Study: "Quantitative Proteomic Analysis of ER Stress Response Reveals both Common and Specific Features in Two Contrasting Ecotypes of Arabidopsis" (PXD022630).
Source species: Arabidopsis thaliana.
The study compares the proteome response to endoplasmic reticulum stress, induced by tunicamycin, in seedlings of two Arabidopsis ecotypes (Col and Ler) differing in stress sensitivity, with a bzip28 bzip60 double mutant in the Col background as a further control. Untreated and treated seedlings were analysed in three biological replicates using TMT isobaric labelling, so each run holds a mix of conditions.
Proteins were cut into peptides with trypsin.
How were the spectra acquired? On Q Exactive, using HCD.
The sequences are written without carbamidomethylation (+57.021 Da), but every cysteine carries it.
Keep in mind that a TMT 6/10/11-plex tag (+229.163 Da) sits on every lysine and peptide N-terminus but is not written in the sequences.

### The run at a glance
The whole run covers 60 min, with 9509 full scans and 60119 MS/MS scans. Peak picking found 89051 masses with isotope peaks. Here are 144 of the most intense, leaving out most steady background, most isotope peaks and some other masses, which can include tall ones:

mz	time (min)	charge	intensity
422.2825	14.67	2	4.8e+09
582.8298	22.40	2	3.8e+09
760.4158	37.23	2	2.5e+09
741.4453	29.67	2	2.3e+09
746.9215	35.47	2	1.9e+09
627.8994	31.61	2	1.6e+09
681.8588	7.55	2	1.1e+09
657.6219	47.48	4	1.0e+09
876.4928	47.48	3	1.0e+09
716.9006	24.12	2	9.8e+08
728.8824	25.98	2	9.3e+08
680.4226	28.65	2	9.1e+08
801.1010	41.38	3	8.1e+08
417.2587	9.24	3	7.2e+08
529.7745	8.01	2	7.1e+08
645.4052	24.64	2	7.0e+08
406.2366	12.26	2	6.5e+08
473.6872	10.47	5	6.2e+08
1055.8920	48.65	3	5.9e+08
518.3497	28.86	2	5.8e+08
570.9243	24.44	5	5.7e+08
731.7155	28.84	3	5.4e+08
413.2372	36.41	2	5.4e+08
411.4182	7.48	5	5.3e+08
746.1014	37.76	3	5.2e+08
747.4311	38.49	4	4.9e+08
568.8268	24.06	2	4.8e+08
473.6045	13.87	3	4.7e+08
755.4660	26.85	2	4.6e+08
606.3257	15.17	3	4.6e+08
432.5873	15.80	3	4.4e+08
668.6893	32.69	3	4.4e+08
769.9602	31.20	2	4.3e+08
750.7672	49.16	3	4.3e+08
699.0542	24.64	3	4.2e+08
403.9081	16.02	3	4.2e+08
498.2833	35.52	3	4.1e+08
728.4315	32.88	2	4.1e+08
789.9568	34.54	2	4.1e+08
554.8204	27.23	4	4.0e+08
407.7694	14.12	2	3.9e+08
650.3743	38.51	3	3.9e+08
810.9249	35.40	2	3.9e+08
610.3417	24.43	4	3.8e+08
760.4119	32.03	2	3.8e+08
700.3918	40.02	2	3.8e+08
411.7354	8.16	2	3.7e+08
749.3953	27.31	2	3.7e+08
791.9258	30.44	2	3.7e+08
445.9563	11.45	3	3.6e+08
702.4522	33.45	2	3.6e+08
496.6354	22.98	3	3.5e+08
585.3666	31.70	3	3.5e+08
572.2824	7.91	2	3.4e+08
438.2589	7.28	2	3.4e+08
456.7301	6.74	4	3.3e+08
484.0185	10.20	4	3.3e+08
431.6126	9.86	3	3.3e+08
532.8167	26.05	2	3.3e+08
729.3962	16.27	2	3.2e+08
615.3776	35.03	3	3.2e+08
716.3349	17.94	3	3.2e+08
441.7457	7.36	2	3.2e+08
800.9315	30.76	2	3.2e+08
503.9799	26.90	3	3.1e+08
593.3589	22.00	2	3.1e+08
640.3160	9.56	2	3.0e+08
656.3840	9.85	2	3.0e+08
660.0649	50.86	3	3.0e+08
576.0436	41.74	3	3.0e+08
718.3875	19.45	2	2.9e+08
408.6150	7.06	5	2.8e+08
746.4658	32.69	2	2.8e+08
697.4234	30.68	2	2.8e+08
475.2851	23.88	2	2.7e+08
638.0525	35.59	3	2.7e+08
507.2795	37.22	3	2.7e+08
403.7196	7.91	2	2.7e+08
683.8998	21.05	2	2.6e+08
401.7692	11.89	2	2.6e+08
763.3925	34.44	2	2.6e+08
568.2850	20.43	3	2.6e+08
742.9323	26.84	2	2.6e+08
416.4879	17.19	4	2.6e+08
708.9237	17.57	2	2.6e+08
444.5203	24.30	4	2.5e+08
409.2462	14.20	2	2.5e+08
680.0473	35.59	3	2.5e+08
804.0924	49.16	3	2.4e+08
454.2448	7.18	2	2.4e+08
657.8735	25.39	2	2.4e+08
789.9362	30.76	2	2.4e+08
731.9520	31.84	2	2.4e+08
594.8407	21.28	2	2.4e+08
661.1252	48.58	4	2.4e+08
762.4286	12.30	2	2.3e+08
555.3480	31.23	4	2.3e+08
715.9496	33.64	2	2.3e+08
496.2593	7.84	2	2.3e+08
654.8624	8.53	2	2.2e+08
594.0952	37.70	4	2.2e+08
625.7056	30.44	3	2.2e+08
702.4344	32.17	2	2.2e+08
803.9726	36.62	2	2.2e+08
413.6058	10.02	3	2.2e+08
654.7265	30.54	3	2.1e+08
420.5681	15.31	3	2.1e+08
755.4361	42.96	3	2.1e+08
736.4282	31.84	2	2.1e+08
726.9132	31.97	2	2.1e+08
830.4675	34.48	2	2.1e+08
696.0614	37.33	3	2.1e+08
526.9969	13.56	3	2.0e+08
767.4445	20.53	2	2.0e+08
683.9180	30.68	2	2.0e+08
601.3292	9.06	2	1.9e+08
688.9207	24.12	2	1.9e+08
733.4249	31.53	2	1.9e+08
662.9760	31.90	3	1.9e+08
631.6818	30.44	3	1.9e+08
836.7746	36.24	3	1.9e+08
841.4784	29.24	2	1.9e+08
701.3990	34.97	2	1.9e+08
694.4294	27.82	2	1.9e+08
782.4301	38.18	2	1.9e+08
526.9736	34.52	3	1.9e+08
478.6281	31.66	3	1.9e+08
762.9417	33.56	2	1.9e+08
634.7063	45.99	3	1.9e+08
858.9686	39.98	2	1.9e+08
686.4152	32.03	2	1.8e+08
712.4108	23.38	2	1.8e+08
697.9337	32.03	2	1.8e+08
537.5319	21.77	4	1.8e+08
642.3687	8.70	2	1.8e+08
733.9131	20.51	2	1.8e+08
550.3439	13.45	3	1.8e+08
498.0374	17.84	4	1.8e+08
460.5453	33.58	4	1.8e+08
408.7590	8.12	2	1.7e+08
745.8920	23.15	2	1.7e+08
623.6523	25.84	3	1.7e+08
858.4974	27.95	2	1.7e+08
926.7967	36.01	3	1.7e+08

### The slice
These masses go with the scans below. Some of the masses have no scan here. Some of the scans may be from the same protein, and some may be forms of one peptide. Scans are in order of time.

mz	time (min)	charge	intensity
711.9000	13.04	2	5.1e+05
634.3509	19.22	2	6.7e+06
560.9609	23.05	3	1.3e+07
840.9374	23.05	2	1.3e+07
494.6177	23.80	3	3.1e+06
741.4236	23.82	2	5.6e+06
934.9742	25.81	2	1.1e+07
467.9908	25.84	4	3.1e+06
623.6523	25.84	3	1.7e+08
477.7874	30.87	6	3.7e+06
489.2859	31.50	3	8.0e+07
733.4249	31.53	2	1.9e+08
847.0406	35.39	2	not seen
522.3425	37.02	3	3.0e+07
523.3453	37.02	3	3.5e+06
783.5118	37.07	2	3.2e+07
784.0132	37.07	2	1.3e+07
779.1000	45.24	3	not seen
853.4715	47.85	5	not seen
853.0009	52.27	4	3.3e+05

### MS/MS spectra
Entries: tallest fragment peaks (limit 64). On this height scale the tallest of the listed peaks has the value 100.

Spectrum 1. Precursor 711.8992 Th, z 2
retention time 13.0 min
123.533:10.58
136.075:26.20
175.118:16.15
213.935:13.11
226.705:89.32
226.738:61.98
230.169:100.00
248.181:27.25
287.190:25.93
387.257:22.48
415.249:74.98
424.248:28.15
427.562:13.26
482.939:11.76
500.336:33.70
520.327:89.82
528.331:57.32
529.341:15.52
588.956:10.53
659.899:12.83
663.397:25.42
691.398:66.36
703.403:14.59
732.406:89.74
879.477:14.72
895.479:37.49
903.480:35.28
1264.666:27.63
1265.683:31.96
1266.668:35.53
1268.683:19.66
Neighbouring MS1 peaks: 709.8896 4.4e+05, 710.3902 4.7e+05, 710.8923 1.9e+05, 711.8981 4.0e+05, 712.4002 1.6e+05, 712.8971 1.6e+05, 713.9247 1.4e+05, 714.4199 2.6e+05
Proposed peptide: GQIYPDGSK, secure, 99%
What each peak is: 520.327 [y3]; 732.406 [y5]; 895.479 [y6]; 287.190 [b1]; 415.249 [b2]; 528.331 [b3]; 691.398 [b4]; 903.480 [b6]; 387.257 [a2]; 500.336 [a3]; 663.397 [a4]; 136.075 [imm Y]; 230.169 [cleaved tag]; 529.341 [b3 13C]

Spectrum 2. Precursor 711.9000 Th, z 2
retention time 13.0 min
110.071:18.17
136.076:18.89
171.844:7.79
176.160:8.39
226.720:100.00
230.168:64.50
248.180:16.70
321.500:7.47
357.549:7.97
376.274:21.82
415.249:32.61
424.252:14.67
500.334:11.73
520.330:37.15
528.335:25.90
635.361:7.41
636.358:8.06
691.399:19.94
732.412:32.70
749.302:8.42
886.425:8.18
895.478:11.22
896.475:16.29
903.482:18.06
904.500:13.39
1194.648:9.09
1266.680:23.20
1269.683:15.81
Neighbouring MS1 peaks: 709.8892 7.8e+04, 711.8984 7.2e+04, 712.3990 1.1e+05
The same precursor as scan 1 and at about the same time. The peaks in common include that scan's b2, b3, b4, b6, y3, y5 and y6.
Proposed peptide: GQIYPDGSK, secure, 99%
What each peak is: 376.274 [y1]; 520.330 [y3]; 635.361 [y4]; 732.412 [y5]; 895.478 [y6]; 415.249 [b2]; 528.335 [b3]; 691.399 [b4]; 903.482 [b6]; 500.334 [a3]; 136.076 [imm Y]; 230.168 [cleaved tag]; 904.500 [b6 13C]

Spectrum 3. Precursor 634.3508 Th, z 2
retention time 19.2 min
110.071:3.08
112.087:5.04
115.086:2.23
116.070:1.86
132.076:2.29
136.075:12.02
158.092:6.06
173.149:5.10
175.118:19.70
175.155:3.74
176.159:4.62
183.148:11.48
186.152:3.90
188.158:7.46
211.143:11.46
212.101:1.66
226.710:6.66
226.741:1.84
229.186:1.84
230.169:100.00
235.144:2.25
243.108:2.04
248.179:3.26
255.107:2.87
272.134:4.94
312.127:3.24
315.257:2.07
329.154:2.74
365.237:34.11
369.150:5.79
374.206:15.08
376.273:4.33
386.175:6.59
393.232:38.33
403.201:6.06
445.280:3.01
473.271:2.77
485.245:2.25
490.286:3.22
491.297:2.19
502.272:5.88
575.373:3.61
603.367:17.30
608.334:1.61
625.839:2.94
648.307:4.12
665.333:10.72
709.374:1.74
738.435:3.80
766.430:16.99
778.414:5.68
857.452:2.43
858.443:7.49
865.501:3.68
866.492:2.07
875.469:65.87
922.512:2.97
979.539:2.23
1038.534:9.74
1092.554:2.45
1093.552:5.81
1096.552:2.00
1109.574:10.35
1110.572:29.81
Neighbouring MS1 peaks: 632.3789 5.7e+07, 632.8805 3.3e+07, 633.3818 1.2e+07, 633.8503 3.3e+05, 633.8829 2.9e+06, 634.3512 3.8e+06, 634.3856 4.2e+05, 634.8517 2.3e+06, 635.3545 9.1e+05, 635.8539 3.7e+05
Proposed peptide: YPIYVGGNR, secure, 99%
What each peak is: 175.118 [y1]; 403.201 [y4]; 502.272 [y5]; 665.333 [y6]; 778.414 [y7]; 875.469 [y8]; 393.232 [b1]; 490.286 [b2]; 603.367 [b3]; 766.430 [b4]; 865.501 [b5]; 922.512 [b6]; 979.539 [b7]; 158.092 [y1-NH3]; 272.134 [y2-NH3]; 329.154 [y3-NH3]; 386.175 [y4-NH3]; 485.245 [y5-NH3]; 648.307 [y6-NH3]; 858.443 [y8-NH3]; 365.237 [a1]; 575.373 [a3]; 738.435 [a4]; 625.839 [precursor-NH3++]; 183.148 [int(PI-CO)]; 211.143 [int(PI)]; 374.206 [int(PIY)]; 473.271 [int(PIYV)]; 112.087 [imm R-NH3]; 136.075 [imm Y]; 230.169 [cleaved tag]; 491.297 [b2 13C]; 866.492 [b5 13C]

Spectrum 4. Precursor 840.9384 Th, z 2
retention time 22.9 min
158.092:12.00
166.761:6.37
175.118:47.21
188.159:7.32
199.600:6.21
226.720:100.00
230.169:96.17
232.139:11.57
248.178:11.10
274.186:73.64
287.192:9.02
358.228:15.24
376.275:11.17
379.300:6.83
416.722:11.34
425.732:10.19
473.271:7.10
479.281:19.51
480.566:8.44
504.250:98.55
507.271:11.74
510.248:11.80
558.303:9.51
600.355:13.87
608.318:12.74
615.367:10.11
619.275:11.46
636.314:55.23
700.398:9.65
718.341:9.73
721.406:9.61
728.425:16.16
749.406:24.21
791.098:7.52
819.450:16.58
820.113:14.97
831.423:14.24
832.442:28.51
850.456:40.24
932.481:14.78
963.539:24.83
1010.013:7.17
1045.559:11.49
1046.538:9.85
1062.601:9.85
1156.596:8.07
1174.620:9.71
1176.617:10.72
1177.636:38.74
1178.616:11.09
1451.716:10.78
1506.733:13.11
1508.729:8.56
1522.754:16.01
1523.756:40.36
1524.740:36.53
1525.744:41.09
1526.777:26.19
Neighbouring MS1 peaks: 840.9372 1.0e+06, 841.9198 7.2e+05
Proposed peptide: GGYEITIVDASNGR, secure, 99%
What each peak is: 175.118 [y1]; 232.139 [y2]; 504.250 [y5]; 619.275 [y6]; 718.341 [y7]; 831.423 [y8]; 932.481 [y9]; 1045.559 [y10]; 1174.620 [y11]; 287.192 [b1]; 507.271 [b3]; 636.314 [b4]; 749.406 [b5]; 850.456 [b6]; 963.539 [b7]; 1062.601 [b8]; 1177.636 [b9]; 1506.733 [b13]; 158.092 [y1-NH3]; 1156.596 [y11-H2O]; 479.281 [a3]; 608.318 [a4]; 721.406 [a5]; 832.442 [precursor-NH3++]; 230.169 [cleaved tag]

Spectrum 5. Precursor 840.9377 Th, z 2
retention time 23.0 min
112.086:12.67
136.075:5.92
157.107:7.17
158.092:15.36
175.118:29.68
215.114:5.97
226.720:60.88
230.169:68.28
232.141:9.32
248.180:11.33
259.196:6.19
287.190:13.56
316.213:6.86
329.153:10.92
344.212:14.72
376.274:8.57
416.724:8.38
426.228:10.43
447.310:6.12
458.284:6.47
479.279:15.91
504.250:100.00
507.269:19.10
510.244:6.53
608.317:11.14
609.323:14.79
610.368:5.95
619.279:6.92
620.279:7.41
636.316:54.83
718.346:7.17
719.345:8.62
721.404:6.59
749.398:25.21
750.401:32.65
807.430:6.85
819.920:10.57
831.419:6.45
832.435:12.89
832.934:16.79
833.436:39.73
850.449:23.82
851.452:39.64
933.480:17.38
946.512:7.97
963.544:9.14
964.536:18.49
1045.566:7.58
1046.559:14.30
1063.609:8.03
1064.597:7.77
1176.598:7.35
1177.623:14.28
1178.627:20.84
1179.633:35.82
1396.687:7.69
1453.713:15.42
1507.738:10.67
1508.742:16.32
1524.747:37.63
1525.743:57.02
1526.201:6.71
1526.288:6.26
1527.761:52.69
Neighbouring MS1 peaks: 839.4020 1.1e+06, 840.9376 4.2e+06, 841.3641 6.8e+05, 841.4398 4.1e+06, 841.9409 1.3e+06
Same precursor as scan 4 and at about the same time. The peaks in common include that scan's b9, y1, y2, y5, y6, y7, y8 and y10.
Proposed peptide: GGYEITIVDASNGR, secure, 99%
What each peak is: 175.118 [y1]; 232.141 [y2]; 504.250 [y5]; 619.279 [y6]; 718.346 [y7]; 831.419 [y8]; 1045.566 [y10]; 287.190 [b1]; 344.212 [b2]; 507.269 [b3]; 636.316 [b4]; 749.398 [b5]; 850.449 [b6]; 963.544 [b7]; 1177.623 [b9]; 157.107 [y1-H2O]; 158.092 [y1-NH3]; 215.114 [y2-NH3]; 329.153 [y3-NH3]; 259.196 [a1]; 316.213 [a2]; 479.279 [a3]; 608.317 [a4]; 721.404 [a5]; 832.435 [precursor-NH3++]; 112.086 [imm R-NH3]; 136.075 [imm Y]; 230.169 [cleaved tag]; 832.934 [precursor-NH3++ 13C]

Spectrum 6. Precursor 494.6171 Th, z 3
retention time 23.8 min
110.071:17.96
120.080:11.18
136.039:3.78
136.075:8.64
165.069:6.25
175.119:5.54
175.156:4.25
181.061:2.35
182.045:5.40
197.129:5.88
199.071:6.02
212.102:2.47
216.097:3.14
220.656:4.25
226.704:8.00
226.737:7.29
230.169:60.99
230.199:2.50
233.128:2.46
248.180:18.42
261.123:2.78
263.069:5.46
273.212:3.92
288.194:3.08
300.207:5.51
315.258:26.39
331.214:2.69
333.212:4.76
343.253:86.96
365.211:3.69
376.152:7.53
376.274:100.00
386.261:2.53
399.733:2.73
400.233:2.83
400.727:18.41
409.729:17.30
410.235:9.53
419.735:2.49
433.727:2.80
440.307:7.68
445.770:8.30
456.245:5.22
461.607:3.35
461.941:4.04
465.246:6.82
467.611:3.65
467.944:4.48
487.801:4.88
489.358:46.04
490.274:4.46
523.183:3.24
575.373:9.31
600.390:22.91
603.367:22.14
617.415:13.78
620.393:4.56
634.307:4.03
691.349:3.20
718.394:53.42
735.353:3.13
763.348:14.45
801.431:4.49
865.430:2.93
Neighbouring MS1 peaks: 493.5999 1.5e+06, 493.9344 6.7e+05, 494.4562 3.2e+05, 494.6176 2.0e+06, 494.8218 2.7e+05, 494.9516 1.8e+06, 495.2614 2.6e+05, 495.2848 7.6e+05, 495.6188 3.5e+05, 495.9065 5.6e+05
Proposed peptide: IPYDM(+15.99)QLK, secure, 99%
What each peak is: 376.274 [y1]; 489.358 [y2]; 617.415 [y3]; 343.253 [b1]; 440.307 [b2]; 603.367 [b3]; 718.394 [b4]; 865.430 [b5]; 600.390 [y3-NH3]; 801.431 [b5-CH4SO]; 315.258 [a1]; 575.373 [a3]; 233.128 [int(PY-CO)]; 261.123 [int(PY)]; 263.069 [int(DM(+15.99))]; 376.152 [int(PYD)]; 523.183 [int(PYDM(+15.99))]; 136.075 [imm Y]; 230.169 [cleaved tag]

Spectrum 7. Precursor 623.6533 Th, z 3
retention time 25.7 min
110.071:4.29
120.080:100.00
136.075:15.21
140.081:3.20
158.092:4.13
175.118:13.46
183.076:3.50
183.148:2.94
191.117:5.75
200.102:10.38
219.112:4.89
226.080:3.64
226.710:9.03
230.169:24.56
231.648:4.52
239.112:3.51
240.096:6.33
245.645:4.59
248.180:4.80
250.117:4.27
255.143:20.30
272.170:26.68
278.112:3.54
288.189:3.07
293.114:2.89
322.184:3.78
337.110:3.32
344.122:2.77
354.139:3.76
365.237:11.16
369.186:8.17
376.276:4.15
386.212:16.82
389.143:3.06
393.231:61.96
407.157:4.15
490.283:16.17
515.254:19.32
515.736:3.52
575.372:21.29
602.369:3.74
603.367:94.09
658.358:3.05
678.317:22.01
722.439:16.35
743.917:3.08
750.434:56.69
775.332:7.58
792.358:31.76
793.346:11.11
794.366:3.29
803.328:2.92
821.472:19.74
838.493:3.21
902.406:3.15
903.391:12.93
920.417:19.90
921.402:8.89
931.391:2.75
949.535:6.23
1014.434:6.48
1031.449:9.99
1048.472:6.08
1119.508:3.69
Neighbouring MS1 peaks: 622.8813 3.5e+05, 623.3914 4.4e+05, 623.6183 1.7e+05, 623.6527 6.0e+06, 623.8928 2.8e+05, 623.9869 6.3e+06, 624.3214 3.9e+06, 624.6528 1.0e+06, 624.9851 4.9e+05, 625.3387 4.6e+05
Proposed peptide: YPIFAQQNYENPR, secure, 99%
What each peak is: 175.118 [y1]; 272.170 [y2]; 386.212 [y3]; 515.254 [y4]; 678.317 [y5]; 792.358 [y6]; 920.417 [y7]; 1048.472 [y8]; 1119.508 [y9]; 393.231 [b1]; 490.283 [b2]; 603.367 [b3]; 750.434 [b4]; 821.472 [b5]; 949.535 [b6]; 158.092 [y1-NH3]; 255.143 [y2-NH3]; 369.186 [y3-NH3]; 775.332 [y6-NH3]; 902.406 [y7-H2O]; 903.391 [y7-NH3]; 1031.449 [y8-NH3]; 515.736 [y8-H2O++]; 365.237 [a1]; 575.372 [a3]; 722.439 [a4]; 191.117 [int(FA-CO)]; 200.102 [int(AQ)]; 219.112 [int(FA)]; 250.117 [int(NY-CO)]; 278.112 [int(NY)]; 293.114 [int(YE)]; 389.143 [int(NYE-H2O)]; 407.157 [int(NYE)]; 120.080 [imm F]; 136.075 [imm Y]; 230.169 [cleaved tag]

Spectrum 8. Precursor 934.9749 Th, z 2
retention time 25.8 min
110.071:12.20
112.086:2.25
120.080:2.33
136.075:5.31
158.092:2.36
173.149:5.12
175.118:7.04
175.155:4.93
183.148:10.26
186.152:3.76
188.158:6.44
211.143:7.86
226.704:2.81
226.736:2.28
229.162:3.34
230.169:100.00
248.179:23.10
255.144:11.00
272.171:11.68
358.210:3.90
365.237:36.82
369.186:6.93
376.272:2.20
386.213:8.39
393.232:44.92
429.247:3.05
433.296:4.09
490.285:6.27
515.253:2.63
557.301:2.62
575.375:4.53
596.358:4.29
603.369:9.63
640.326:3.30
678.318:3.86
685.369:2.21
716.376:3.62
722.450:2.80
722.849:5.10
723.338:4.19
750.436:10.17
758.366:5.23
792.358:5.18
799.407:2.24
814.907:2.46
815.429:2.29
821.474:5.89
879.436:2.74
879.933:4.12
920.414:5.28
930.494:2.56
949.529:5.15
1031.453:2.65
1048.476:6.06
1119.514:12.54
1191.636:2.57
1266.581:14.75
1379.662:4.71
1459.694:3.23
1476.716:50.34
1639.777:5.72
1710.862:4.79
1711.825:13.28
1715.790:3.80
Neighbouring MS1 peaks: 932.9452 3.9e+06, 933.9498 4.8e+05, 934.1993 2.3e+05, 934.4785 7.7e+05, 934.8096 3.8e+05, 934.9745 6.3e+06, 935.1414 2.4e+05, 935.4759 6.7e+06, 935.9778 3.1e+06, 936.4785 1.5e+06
The same neutral mass as scan 7, in a different charge state and at about the same time. Recurring here: scan 7's y2, y3, y4, y5, y6, y7, y8 and y9.
Proposed peptide: YPIFAQQNYENPR, secure, 99%
What each peak is: 175.118 [y1]; 272.171 [y2]; 386.213 [y3]; 515.253 [y4]; 678.318 [y5]; 792.358 [y6]; 920.414 [y7]; 1048.476 [y8]; 1119.514 [y9]; 1266.581 [y10]; 1379.662 [y11]; 1476.716 [y12]; 393.232 [b1]; 490.285 [b2]; 603.369 [b3]; 750.436 [b4]; 821.474 [b5]; 949.529 [b6]; 1191.636 [b8]; 158.092 [y1-NH3]; 255.144 [y2-NH3]; 369.186 [y3-NH3]; 1031.453 [y8-NH3]; 1459.694 [y12-NH3]; 365.237 [a1]; 575.375 [a3]; 722.450 [a4]; 183.148 [int(PI-CO)]; 211.143 [int(PI)]; 358.210 [int(PIF)]; 429.247 [int(PIFA)]; 557.301 [int(PIFAQ)]; 685.369 [int(PIFAQQ)]; 112.086 [imm R-NH3]; 120.080 [imm F]; 136.075 [imm Y]; 230.169 [cleaved tag]

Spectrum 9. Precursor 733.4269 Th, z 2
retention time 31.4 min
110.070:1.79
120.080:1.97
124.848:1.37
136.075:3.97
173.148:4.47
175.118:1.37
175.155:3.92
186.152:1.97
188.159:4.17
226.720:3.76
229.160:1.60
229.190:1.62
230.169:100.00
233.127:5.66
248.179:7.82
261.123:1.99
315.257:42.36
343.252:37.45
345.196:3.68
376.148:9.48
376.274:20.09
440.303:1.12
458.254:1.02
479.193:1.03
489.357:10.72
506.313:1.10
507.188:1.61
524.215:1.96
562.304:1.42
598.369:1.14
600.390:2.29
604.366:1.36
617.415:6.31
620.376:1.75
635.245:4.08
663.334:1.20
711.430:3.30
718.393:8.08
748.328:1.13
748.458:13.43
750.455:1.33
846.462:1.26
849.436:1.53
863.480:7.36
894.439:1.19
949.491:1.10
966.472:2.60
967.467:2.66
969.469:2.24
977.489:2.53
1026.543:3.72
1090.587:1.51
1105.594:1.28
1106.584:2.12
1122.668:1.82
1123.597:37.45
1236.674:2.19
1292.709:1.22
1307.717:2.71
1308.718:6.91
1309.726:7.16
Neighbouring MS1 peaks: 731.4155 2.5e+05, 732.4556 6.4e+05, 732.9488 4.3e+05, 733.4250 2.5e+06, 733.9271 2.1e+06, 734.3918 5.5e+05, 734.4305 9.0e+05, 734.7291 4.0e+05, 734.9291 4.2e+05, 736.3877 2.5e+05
Relative to scan 6, the neutral mass is about 15.99 Da lighter. Shared peaks include scan 6's b1, b2, b4, y1, y2 and y3. Shifted by that mass: that scan's b5 to 849.436.
Proposed peptide: IPYDMQLK, secure, 99%
What each peak is: 376.274 [y1]; 489.357 [y2]; 617.415 [y3]; 748.458 [y4]; 863.480 [y5]; 1026.543 [y6]; 1123.597 [y7]; 562.304 [y7++]; 343.252 [b1]; 440.303 [b2]; 718.393 [b4]; 849.436 [b5]; 977.489 [b6]; 600.390 [y3-NH3]; 846.462 [y5-NH3]; 1105.594 [y7-H2O]; 315.257 [a1]; 949.491 [a6]; 233.127 [int(PY-CO)]; 261.123 [int(PY)]; 376.148 [int(PYD)]; 507.188 [int(PYDM)]; 635.245 [int(PYDMQ)]; 748.328 [int(PYDMQL)]; 136.075 [imm Y]; 230.169 [cleaved tag]

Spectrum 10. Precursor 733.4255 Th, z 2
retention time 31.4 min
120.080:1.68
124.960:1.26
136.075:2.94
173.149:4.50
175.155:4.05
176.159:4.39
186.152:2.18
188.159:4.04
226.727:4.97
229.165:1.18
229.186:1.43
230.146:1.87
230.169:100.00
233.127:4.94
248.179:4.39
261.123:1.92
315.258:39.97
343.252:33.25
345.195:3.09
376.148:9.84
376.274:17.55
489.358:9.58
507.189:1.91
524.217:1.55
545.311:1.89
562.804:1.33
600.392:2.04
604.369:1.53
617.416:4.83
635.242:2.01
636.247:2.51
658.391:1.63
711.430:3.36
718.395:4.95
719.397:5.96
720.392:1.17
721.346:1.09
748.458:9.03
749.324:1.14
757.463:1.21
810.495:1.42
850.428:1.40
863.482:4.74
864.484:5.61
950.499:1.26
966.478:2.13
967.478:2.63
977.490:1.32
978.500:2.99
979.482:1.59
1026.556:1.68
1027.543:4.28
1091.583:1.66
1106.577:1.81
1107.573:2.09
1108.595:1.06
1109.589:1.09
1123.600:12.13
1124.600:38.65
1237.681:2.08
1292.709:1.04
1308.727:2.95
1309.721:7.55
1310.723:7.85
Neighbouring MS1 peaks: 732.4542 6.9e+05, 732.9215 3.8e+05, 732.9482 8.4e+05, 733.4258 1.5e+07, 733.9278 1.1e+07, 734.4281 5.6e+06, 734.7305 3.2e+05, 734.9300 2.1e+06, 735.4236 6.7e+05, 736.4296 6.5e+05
The same precursor as scan 9 and at about the same time. Shared peaks include that scan's b4, b6, y1, y2, y3, y4, y5 and y7.
Proposed peptide: IPYDMQLK, secure, 99%
What each peak is: 376.274 [y1]; 489.358 [y2]; 617.416 [y3]; 748.458 [y4]; 863.482 [y5]; 1123.600 [y7]; 343.252 [b1]; 718.395 [b4]; 977.490 [b6]; 600.392 [y3-NH3]; 1106.577 [y7-NH3]; 315.258 [a1]; 376.148 [int(PYD)]; 507.189 [int(PYDM)]; 635.242 [int(PYDMQ)]; 136.075 [imm Y]; 230.169 [cleaved tag]; 1107.573 [y7-NH3 13C]

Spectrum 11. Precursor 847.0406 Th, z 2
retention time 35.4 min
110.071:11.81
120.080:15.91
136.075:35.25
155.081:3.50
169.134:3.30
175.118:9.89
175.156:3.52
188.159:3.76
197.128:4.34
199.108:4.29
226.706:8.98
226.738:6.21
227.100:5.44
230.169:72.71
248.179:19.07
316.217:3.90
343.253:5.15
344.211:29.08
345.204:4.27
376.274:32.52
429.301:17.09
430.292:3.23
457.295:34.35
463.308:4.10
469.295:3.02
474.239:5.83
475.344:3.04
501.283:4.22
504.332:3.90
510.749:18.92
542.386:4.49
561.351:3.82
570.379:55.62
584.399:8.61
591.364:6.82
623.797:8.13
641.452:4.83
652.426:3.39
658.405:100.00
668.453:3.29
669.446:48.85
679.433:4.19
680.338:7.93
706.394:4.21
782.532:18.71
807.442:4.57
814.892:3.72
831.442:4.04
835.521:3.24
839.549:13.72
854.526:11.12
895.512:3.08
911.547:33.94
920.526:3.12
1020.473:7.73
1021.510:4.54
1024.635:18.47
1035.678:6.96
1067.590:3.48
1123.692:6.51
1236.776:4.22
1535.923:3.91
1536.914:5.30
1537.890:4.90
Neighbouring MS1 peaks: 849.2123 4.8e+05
Proposed peptide: NILVIGPVPGQK, secure, 99%
What each peak is: 376.274 [y1]; 504.332 [y2]; 561.351 [y3]; 658.405 [y4]; 854.526 [y6]; 911.547 [y7]; 1024.635 [y8]; 1123.692 [y9]; 1236.776 [y10]; 344.211 [b1]; 457.295 [b2]; 570.379 [b3]; 669.446 [b4]; 782.532 [b5]; 839.549 [b6]; 1035.678 [b8]; 652.426 [b4-NH3]; 316.217 [a1]; 429.301 [a2]; 542.386 [a3]; 641.452 [a4]; 155.081 [int(GP)]; 169.134 [int(PV-CO)]; 197.128 [int(PV)]; 230.169 [cleaved tag]

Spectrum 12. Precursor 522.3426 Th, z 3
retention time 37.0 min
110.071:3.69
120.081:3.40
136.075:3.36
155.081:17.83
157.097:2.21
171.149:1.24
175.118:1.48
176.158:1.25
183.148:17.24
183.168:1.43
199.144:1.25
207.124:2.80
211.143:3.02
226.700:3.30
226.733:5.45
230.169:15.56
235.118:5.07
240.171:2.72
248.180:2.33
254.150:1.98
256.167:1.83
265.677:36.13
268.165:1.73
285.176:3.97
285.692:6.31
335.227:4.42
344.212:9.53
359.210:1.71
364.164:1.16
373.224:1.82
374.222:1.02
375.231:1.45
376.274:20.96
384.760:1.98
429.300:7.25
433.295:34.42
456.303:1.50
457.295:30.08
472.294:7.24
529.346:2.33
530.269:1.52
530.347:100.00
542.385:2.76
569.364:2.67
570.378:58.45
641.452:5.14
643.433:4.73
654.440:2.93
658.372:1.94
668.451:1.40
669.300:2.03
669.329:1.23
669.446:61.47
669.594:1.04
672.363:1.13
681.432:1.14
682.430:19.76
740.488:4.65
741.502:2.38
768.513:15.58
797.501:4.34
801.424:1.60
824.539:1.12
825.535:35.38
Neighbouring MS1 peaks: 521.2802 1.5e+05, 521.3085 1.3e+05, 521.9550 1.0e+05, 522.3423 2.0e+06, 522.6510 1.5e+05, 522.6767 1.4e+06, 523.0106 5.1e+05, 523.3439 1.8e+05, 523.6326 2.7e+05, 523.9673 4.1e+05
Proposed peptide: NILVIGPVPGK, secure, 99%
What each peak is: 376.274 [y1]; 433.295 [y2]; 530.347 [y3]; 265.677 [y3++]; 344.212 [b1]; 457.295 [b2]; 570.378 [b3]; 669.446 [b4]; 429.300 [a2]; 542.385 [a3]; 641.452 [a4]; 155.081 [int(GP)]; 254.150 [int(GPV)]; 268.165 [int(IGP)]; 230.169 [cleaved tag]

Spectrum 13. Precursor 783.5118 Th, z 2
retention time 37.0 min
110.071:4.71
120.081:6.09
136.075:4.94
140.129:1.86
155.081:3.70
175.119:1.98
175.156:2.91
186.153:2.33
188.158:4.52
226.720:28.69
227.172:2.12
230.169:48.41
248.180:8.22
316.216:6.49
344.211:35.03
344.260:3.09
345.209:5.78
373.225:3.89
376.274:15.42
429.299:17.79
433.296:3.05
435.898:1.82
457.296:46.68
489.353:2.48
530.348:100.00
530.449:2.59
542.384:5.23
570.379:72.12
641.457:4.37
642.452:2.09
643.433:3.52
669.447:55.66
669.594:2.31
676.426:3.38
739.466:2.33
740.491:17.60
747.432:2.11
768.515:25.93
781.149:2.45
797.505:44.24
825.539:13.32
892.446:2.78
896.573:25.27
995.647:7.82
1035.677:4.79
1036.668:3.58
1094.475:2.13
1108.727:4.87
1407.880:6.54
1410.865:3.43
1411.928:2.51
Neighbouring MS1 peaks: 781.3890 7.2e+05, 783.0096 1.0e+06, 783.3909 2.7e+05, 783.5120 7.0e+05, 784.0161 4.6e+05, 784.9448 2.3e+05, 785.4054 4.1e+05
Proposed peptide: NILVIGPVPGK via the M+1 peak, secure, 99%
What each peak is: 376.274 [y1]; 433.296 [y2]; 530.348 [y3]; 896.573 [y7]; 995.647 [y8]; 1108.727 [y9]; 344.211 [b1]; 457.296 [b2]; 570.379 [b3]; 669.447 [b4]; 1035.677 [b8]; 316.216 [a1]; 429.299 [a2]; 542.384 [a3]; 641.457 [a4]; 155.081 [int(GP)]; 227.172 [int(IL)]; 230.169 [cleaved tag]; 345.209 [b1 13C]; 642.452 [a4 13C]; 1036.668 [b8 13C]

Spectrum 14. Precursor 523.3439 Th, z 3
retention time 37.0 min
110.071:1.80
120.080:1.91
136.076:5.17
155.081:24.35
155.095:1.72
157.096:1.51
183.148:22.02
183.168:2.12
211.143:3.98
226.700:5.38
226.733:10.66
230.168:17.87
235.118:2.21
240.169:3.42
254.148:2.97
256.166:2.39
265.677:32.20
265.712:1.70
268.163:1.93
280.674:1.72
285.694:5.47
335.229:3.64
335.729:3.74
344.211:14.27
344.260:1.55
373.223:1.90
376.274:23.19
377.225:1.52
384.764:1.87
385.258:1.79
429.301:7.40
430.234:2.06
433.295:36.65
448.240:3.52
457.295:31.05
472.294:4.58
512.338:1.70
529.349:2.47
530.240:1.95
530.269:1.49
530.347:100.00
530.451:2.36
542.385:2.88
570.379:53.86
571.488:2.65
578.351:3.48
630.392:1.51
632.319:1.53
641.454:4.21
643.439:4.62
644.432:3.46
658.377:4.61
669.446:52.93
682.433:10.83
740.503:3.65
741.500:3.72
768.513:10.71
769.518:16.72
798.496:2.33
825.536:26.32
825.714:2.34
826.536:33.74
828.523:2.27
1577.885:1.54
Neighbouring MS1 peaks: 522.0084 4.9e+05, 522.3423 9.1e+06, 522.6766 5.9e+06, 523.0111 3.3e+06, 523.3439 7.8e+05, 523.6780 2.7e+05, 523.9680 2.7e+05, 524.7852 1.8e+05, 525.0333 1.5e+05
Proposed peptide: NILVIGPVPGK via the M+3 peak, secure, 99%
What each peak is: 376.274 [y1]; 433.295 [y2]; 530.347 [y3]; 265.677 [y3++]; 344.211 [b1]; 457.295 [b2]; 570.379 [b3]; 669.446 [b4]; 512.338 [y3-H2O]; 429.301 [a2]; 542.385 [a3]; 641.454 [a4]; 155.081 [int(GP)]; 254.148 [int(GPV)]; 268.163 [int(IGP)]; 230.168 [cleaved tag]

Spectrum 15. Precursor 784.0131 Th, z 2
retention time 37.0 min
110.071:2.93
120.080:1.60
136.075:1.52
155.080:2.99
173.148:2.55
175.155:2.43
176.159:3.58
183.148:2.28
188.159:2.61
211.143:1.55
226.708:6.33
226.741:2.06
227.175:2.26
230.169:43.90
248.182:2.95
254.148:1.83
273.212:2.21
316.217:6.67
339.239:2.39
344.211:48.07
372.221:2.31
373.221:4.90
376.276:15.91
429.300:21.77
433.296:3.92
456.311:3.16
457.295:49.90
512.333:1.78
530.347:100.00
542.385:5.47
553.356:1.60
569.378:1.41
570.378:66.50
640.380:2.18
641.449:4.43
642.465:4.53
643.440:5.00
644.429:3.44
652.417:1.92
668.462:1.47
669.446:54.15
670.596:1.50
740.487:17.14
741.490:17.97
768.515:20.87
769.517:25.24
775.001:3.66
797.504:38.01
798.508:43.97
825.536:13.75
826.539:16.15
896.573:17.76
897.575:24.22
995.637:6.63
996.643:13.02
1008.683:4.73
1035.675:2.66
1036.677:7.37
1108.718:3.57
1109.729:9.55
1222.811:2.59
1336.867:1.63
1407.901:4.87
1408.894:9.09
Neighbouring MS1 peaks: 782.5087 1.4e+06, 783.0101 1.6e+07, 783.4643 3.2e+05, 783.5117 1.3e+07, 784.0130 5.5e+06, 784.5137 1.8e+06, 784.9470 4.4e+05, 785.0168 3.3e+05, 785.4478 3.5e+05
Proposed peptide: NILVIGPVPGK via the M+2 peak, secure, 99%
What each peak is: 376.276 [y1]; 433.296 [y2]; 530.347 [y3]; 896.573 [y7]; 995.637 [y8]; 1108.718 [y9]; 344.211 [b1]; 457.295 [b2]; 570.378 [b3]; 669.446 [b4]; 1035.675 [b8]; 512.333 [y3-H2O]; 553.356 [b3-NH3]; 652.417 [b4-NH3]; 316.217 [a1]; 429.300 [a2]; 542.385 [a3]; 641.449 [a4]; 155.080 [int(GP)]; 227.175 [int(IL)]; 254.148 [int(GPV)]; 230.169 [cleaved tag]; 897.575 [y7 13C]; 996.643 [y8 13C]; 1036.677 [b8 13C]; 1109.729 [y9 13C]

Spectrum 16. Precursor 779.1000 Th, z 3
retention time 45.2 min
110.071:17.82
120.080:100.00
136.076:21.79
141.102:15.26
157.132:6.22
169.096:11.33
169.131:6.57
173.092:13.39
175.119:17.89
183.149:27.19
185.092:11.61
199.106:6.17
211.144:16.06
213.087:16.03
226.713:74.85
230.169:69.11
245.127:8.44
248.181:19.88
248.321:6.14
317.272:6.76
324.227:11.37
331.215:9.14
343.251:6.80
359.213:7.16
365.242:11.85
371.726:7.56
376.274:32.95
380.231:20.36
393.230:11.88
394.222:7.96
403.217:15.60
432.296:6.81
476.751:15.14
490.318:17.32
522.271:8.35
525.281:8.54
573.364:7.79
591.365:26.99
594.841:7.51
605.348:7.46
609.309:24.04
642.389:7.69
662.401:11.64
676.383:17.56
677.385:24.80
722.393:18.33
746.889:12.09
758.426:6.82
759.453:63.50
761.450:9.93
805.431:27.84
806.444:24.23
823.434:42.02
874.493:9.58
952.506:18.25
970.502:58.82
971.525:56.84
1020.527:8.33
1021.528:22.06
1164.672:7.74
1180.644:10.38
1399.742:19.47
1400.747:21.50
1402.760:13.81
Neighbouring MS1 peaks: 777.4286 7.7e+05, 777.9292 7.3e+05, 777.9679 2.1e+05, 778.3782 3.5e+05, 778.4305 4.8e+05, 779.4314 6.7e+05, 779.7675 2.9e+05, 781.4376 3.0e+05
Proposed peptide: YSEITFPILAPDPATNK, secure, 99%
What each peak is: 376.274 [y1]; 490.318 [y2]; 591.365 [y3]; 662.401 [y4]; 759.453 [y5]; 380.231 [y5++]; 874.493 [y6]; 971.525 [y7]; 393.230 [b1]; 609.309 [b3]; 722.393 [b4]; 823.434 [b5]; 970.502 [b6]; 1180.644 [b8]; 573.364 [y3-H2O]; 805.431 [b5-H2O]; 952.506 [b6-H2O]; 365.242 [a1]; 141.102 [int(AP-CO)]; 169.096 [int(AP)]; 173.092 [int(AT)]; 183.149 [int(PI-CO)]; 185.092 [int(PD-CO)]; 211.144 [int(PI)]; 213.087 [int(PD)]; 245.127 [int(FP)]; 324.227 [int(PIL)]; 120.080 [imm F]; 136.076 [imm Y]; 230.169 [cleaved tag]; 806.444 [b5-H2O 13C]

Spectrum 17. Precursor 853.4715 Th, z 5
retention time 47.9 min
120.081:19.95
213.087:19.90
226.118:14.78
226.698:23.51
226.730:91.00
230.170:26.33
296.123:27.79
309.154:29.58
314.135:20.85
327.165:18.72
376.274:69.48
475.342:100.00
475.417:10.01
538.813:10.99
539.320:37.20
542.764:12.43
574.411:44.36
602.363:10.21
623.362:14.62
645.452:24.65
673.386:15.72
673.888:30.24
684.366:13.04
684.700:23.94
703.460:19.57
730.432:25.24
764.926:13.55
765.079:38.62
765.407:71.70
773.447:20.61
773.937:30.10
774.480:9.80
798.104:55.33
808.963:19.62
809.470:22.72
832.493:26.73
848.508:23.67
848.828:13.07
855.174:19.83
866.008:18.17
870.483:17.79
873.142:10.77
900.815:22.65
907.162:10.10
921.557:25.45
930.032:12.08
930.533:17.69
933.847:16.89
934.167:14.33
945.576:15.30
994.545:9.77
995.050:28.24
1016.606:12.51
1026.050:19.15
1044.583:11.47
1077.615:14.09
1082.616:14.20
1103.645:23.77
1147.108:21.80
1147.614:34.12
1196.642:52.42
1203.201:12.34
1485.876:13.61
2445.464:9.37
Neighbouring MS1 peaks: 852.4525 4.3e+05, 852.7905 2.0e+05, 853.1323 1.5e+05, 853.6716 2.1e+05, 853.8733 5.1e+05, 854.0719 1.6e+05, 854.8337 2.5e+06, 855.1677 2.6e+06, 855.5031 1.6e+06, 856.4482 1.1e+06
Proposed peptide: IVCANCHLANKPVDIEVPQTVLPDTVFEAVVK, secure, 99%
What each peak is: 376.274 [y1]; 475.342 [y2]; 574.411 [y3]; 645.452 [y4]; 774.480 [y5]; 921.557 [y6]; 773.447 [y12++]; 673.386 [b4]; 542.764 [b7++]; 870.483 [b11++]; 1026.050 [b14++]; 684.366 [b14+++]; 1147.108 [b16++]; 765.079 [b16+++]; 1196.642 [b17++]; 798.104 [b17+++]; 873.142 [b19+++]; 1103.645 [y8-H2O]; 213.087 [int(PD)]; 226.118 [int(PQ)]; 296.123 [int(PDT-H2O)]; 309.154 [int(PQT-H2O)]; 314.135 [int(PDT)]; 327.165 [int(PQT)]; 539.320 [int(PQTVL)]; 120.081 [imm F]; 230.170 [cleaved tag]; 684.700 [b14+++ 13C]; 765.407 [b16+++ 13C]; 773.937 [y12++ 13C]; 1147.614 [b16++ 13C]

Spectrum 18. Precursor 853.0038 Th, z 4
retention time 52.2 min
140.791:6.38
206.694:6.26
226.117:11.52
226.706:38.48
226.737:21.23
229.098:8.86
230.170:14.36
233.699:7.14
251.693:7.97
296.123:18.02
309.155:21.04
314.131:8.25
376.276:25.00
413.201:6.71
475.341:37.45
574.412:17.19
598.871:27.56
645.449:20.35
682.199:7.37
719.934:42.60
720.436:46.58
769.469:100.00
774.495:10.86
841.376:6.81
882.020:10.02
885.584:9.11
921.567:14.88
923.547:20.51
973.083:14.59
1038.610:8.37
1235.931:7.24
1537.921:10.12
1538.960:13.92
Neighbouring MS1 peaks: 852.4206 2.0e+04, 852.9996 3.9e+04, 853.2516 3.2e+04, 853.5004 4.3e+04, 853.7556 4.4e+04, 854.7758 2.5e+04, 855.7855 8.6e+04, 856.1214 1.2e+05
Compared with scan 17, this peptide measures about 854.34 Da lighter. The peaks in common include that scan's y1, y2, y3, y4, y5 and y6. Shifted by that mass, divided by the ion's charge: scan 17's b14++ to 598.871 (b7++ here), b16++ to 719.934 (b9++ here), b17++ to 769.469 (b10++ here).
Proposed peptide: LANKPVDIEVPQTVLPDTVFEAVVK, secure, 99%
What each peak is: 376.276 [y1]; 475.341 [y2]; 574.412 [y3]; 645.449 [y4]; 774.495 [y5]; 921.567 [y6]; 885.584 [b4]; 598.871 [b7++]; 719.934 [b9++]; 1537.921 [b10]; 769.469 [b10++]; 882.020 [b12++]; 1038.610 [b15++]; 923.547 [b13-H2O++]; 973.083 [b14-H2O++]; 226.117 [int(PQ)]; 296.123 [int(PDT-H2O)]; 314.131 [int(PDT)]; 413.201 [int(PDTV)]; 230.170 [cleaved tag]; 720.436 [b9++ 13C]

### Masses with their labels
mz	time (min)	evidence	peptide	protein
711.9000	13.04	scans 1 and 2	GQIYPDGSK	petA
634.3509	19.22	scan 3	YPIYVGGNR	petA
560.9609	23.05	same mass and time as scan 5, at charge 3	GGYEITIVDASNGR	petA
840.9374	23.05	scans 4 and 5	GGYEITIVDASNGR	petA
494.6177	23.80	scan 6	IPYDM(+15.99)QLK	petA
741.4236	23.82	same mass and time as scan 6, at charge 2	IPYDM(+15.99)QLK	petA
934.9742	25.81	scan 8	YPIFAQQNYENPR	petA
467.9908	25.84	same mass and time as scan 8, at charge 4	YPIFAQQNYENPR	petA
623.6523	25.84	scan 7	YPIFAQQNYENPR	petA
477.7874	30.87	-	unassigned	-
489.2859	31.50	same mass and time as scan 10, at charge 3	IPYDMQLK	petA
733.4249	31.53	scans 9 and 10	IPYDMQLK	petA
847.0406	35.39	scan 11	NILVIGPVPGQK	petA
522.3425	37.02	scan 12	NILVIGPVPGK	a variant or close relative of petA
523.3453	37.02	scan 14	NILVIGPVPGK via the M+3 peak	a variant or close relative of petA
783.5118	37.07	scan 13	NILVIGPVPGK via the M+1 peak	a variant or close relative of petA
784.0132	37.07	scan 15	NILVIGPVPGK via the M+2 peak	a variant or close relative of petA
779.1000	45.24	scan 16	YSEITFPILAPDPATNK	petA
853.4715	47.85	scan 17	IVCANCHLANKPVDIEVPQTVLPDTVFEAVVK	petA
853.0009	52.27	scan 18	LANKPVDIEVPQTVLPDTVFEAVVK	petA

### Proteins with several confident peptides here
- Scans 1, 2, 3, 4, 5, 6, 7, 8, 9, 10, 11, 12, 13, 14, 15, 16, 17 and 18: 10 peptides of Cytochrome f (petA, P56771) or of its close relatives.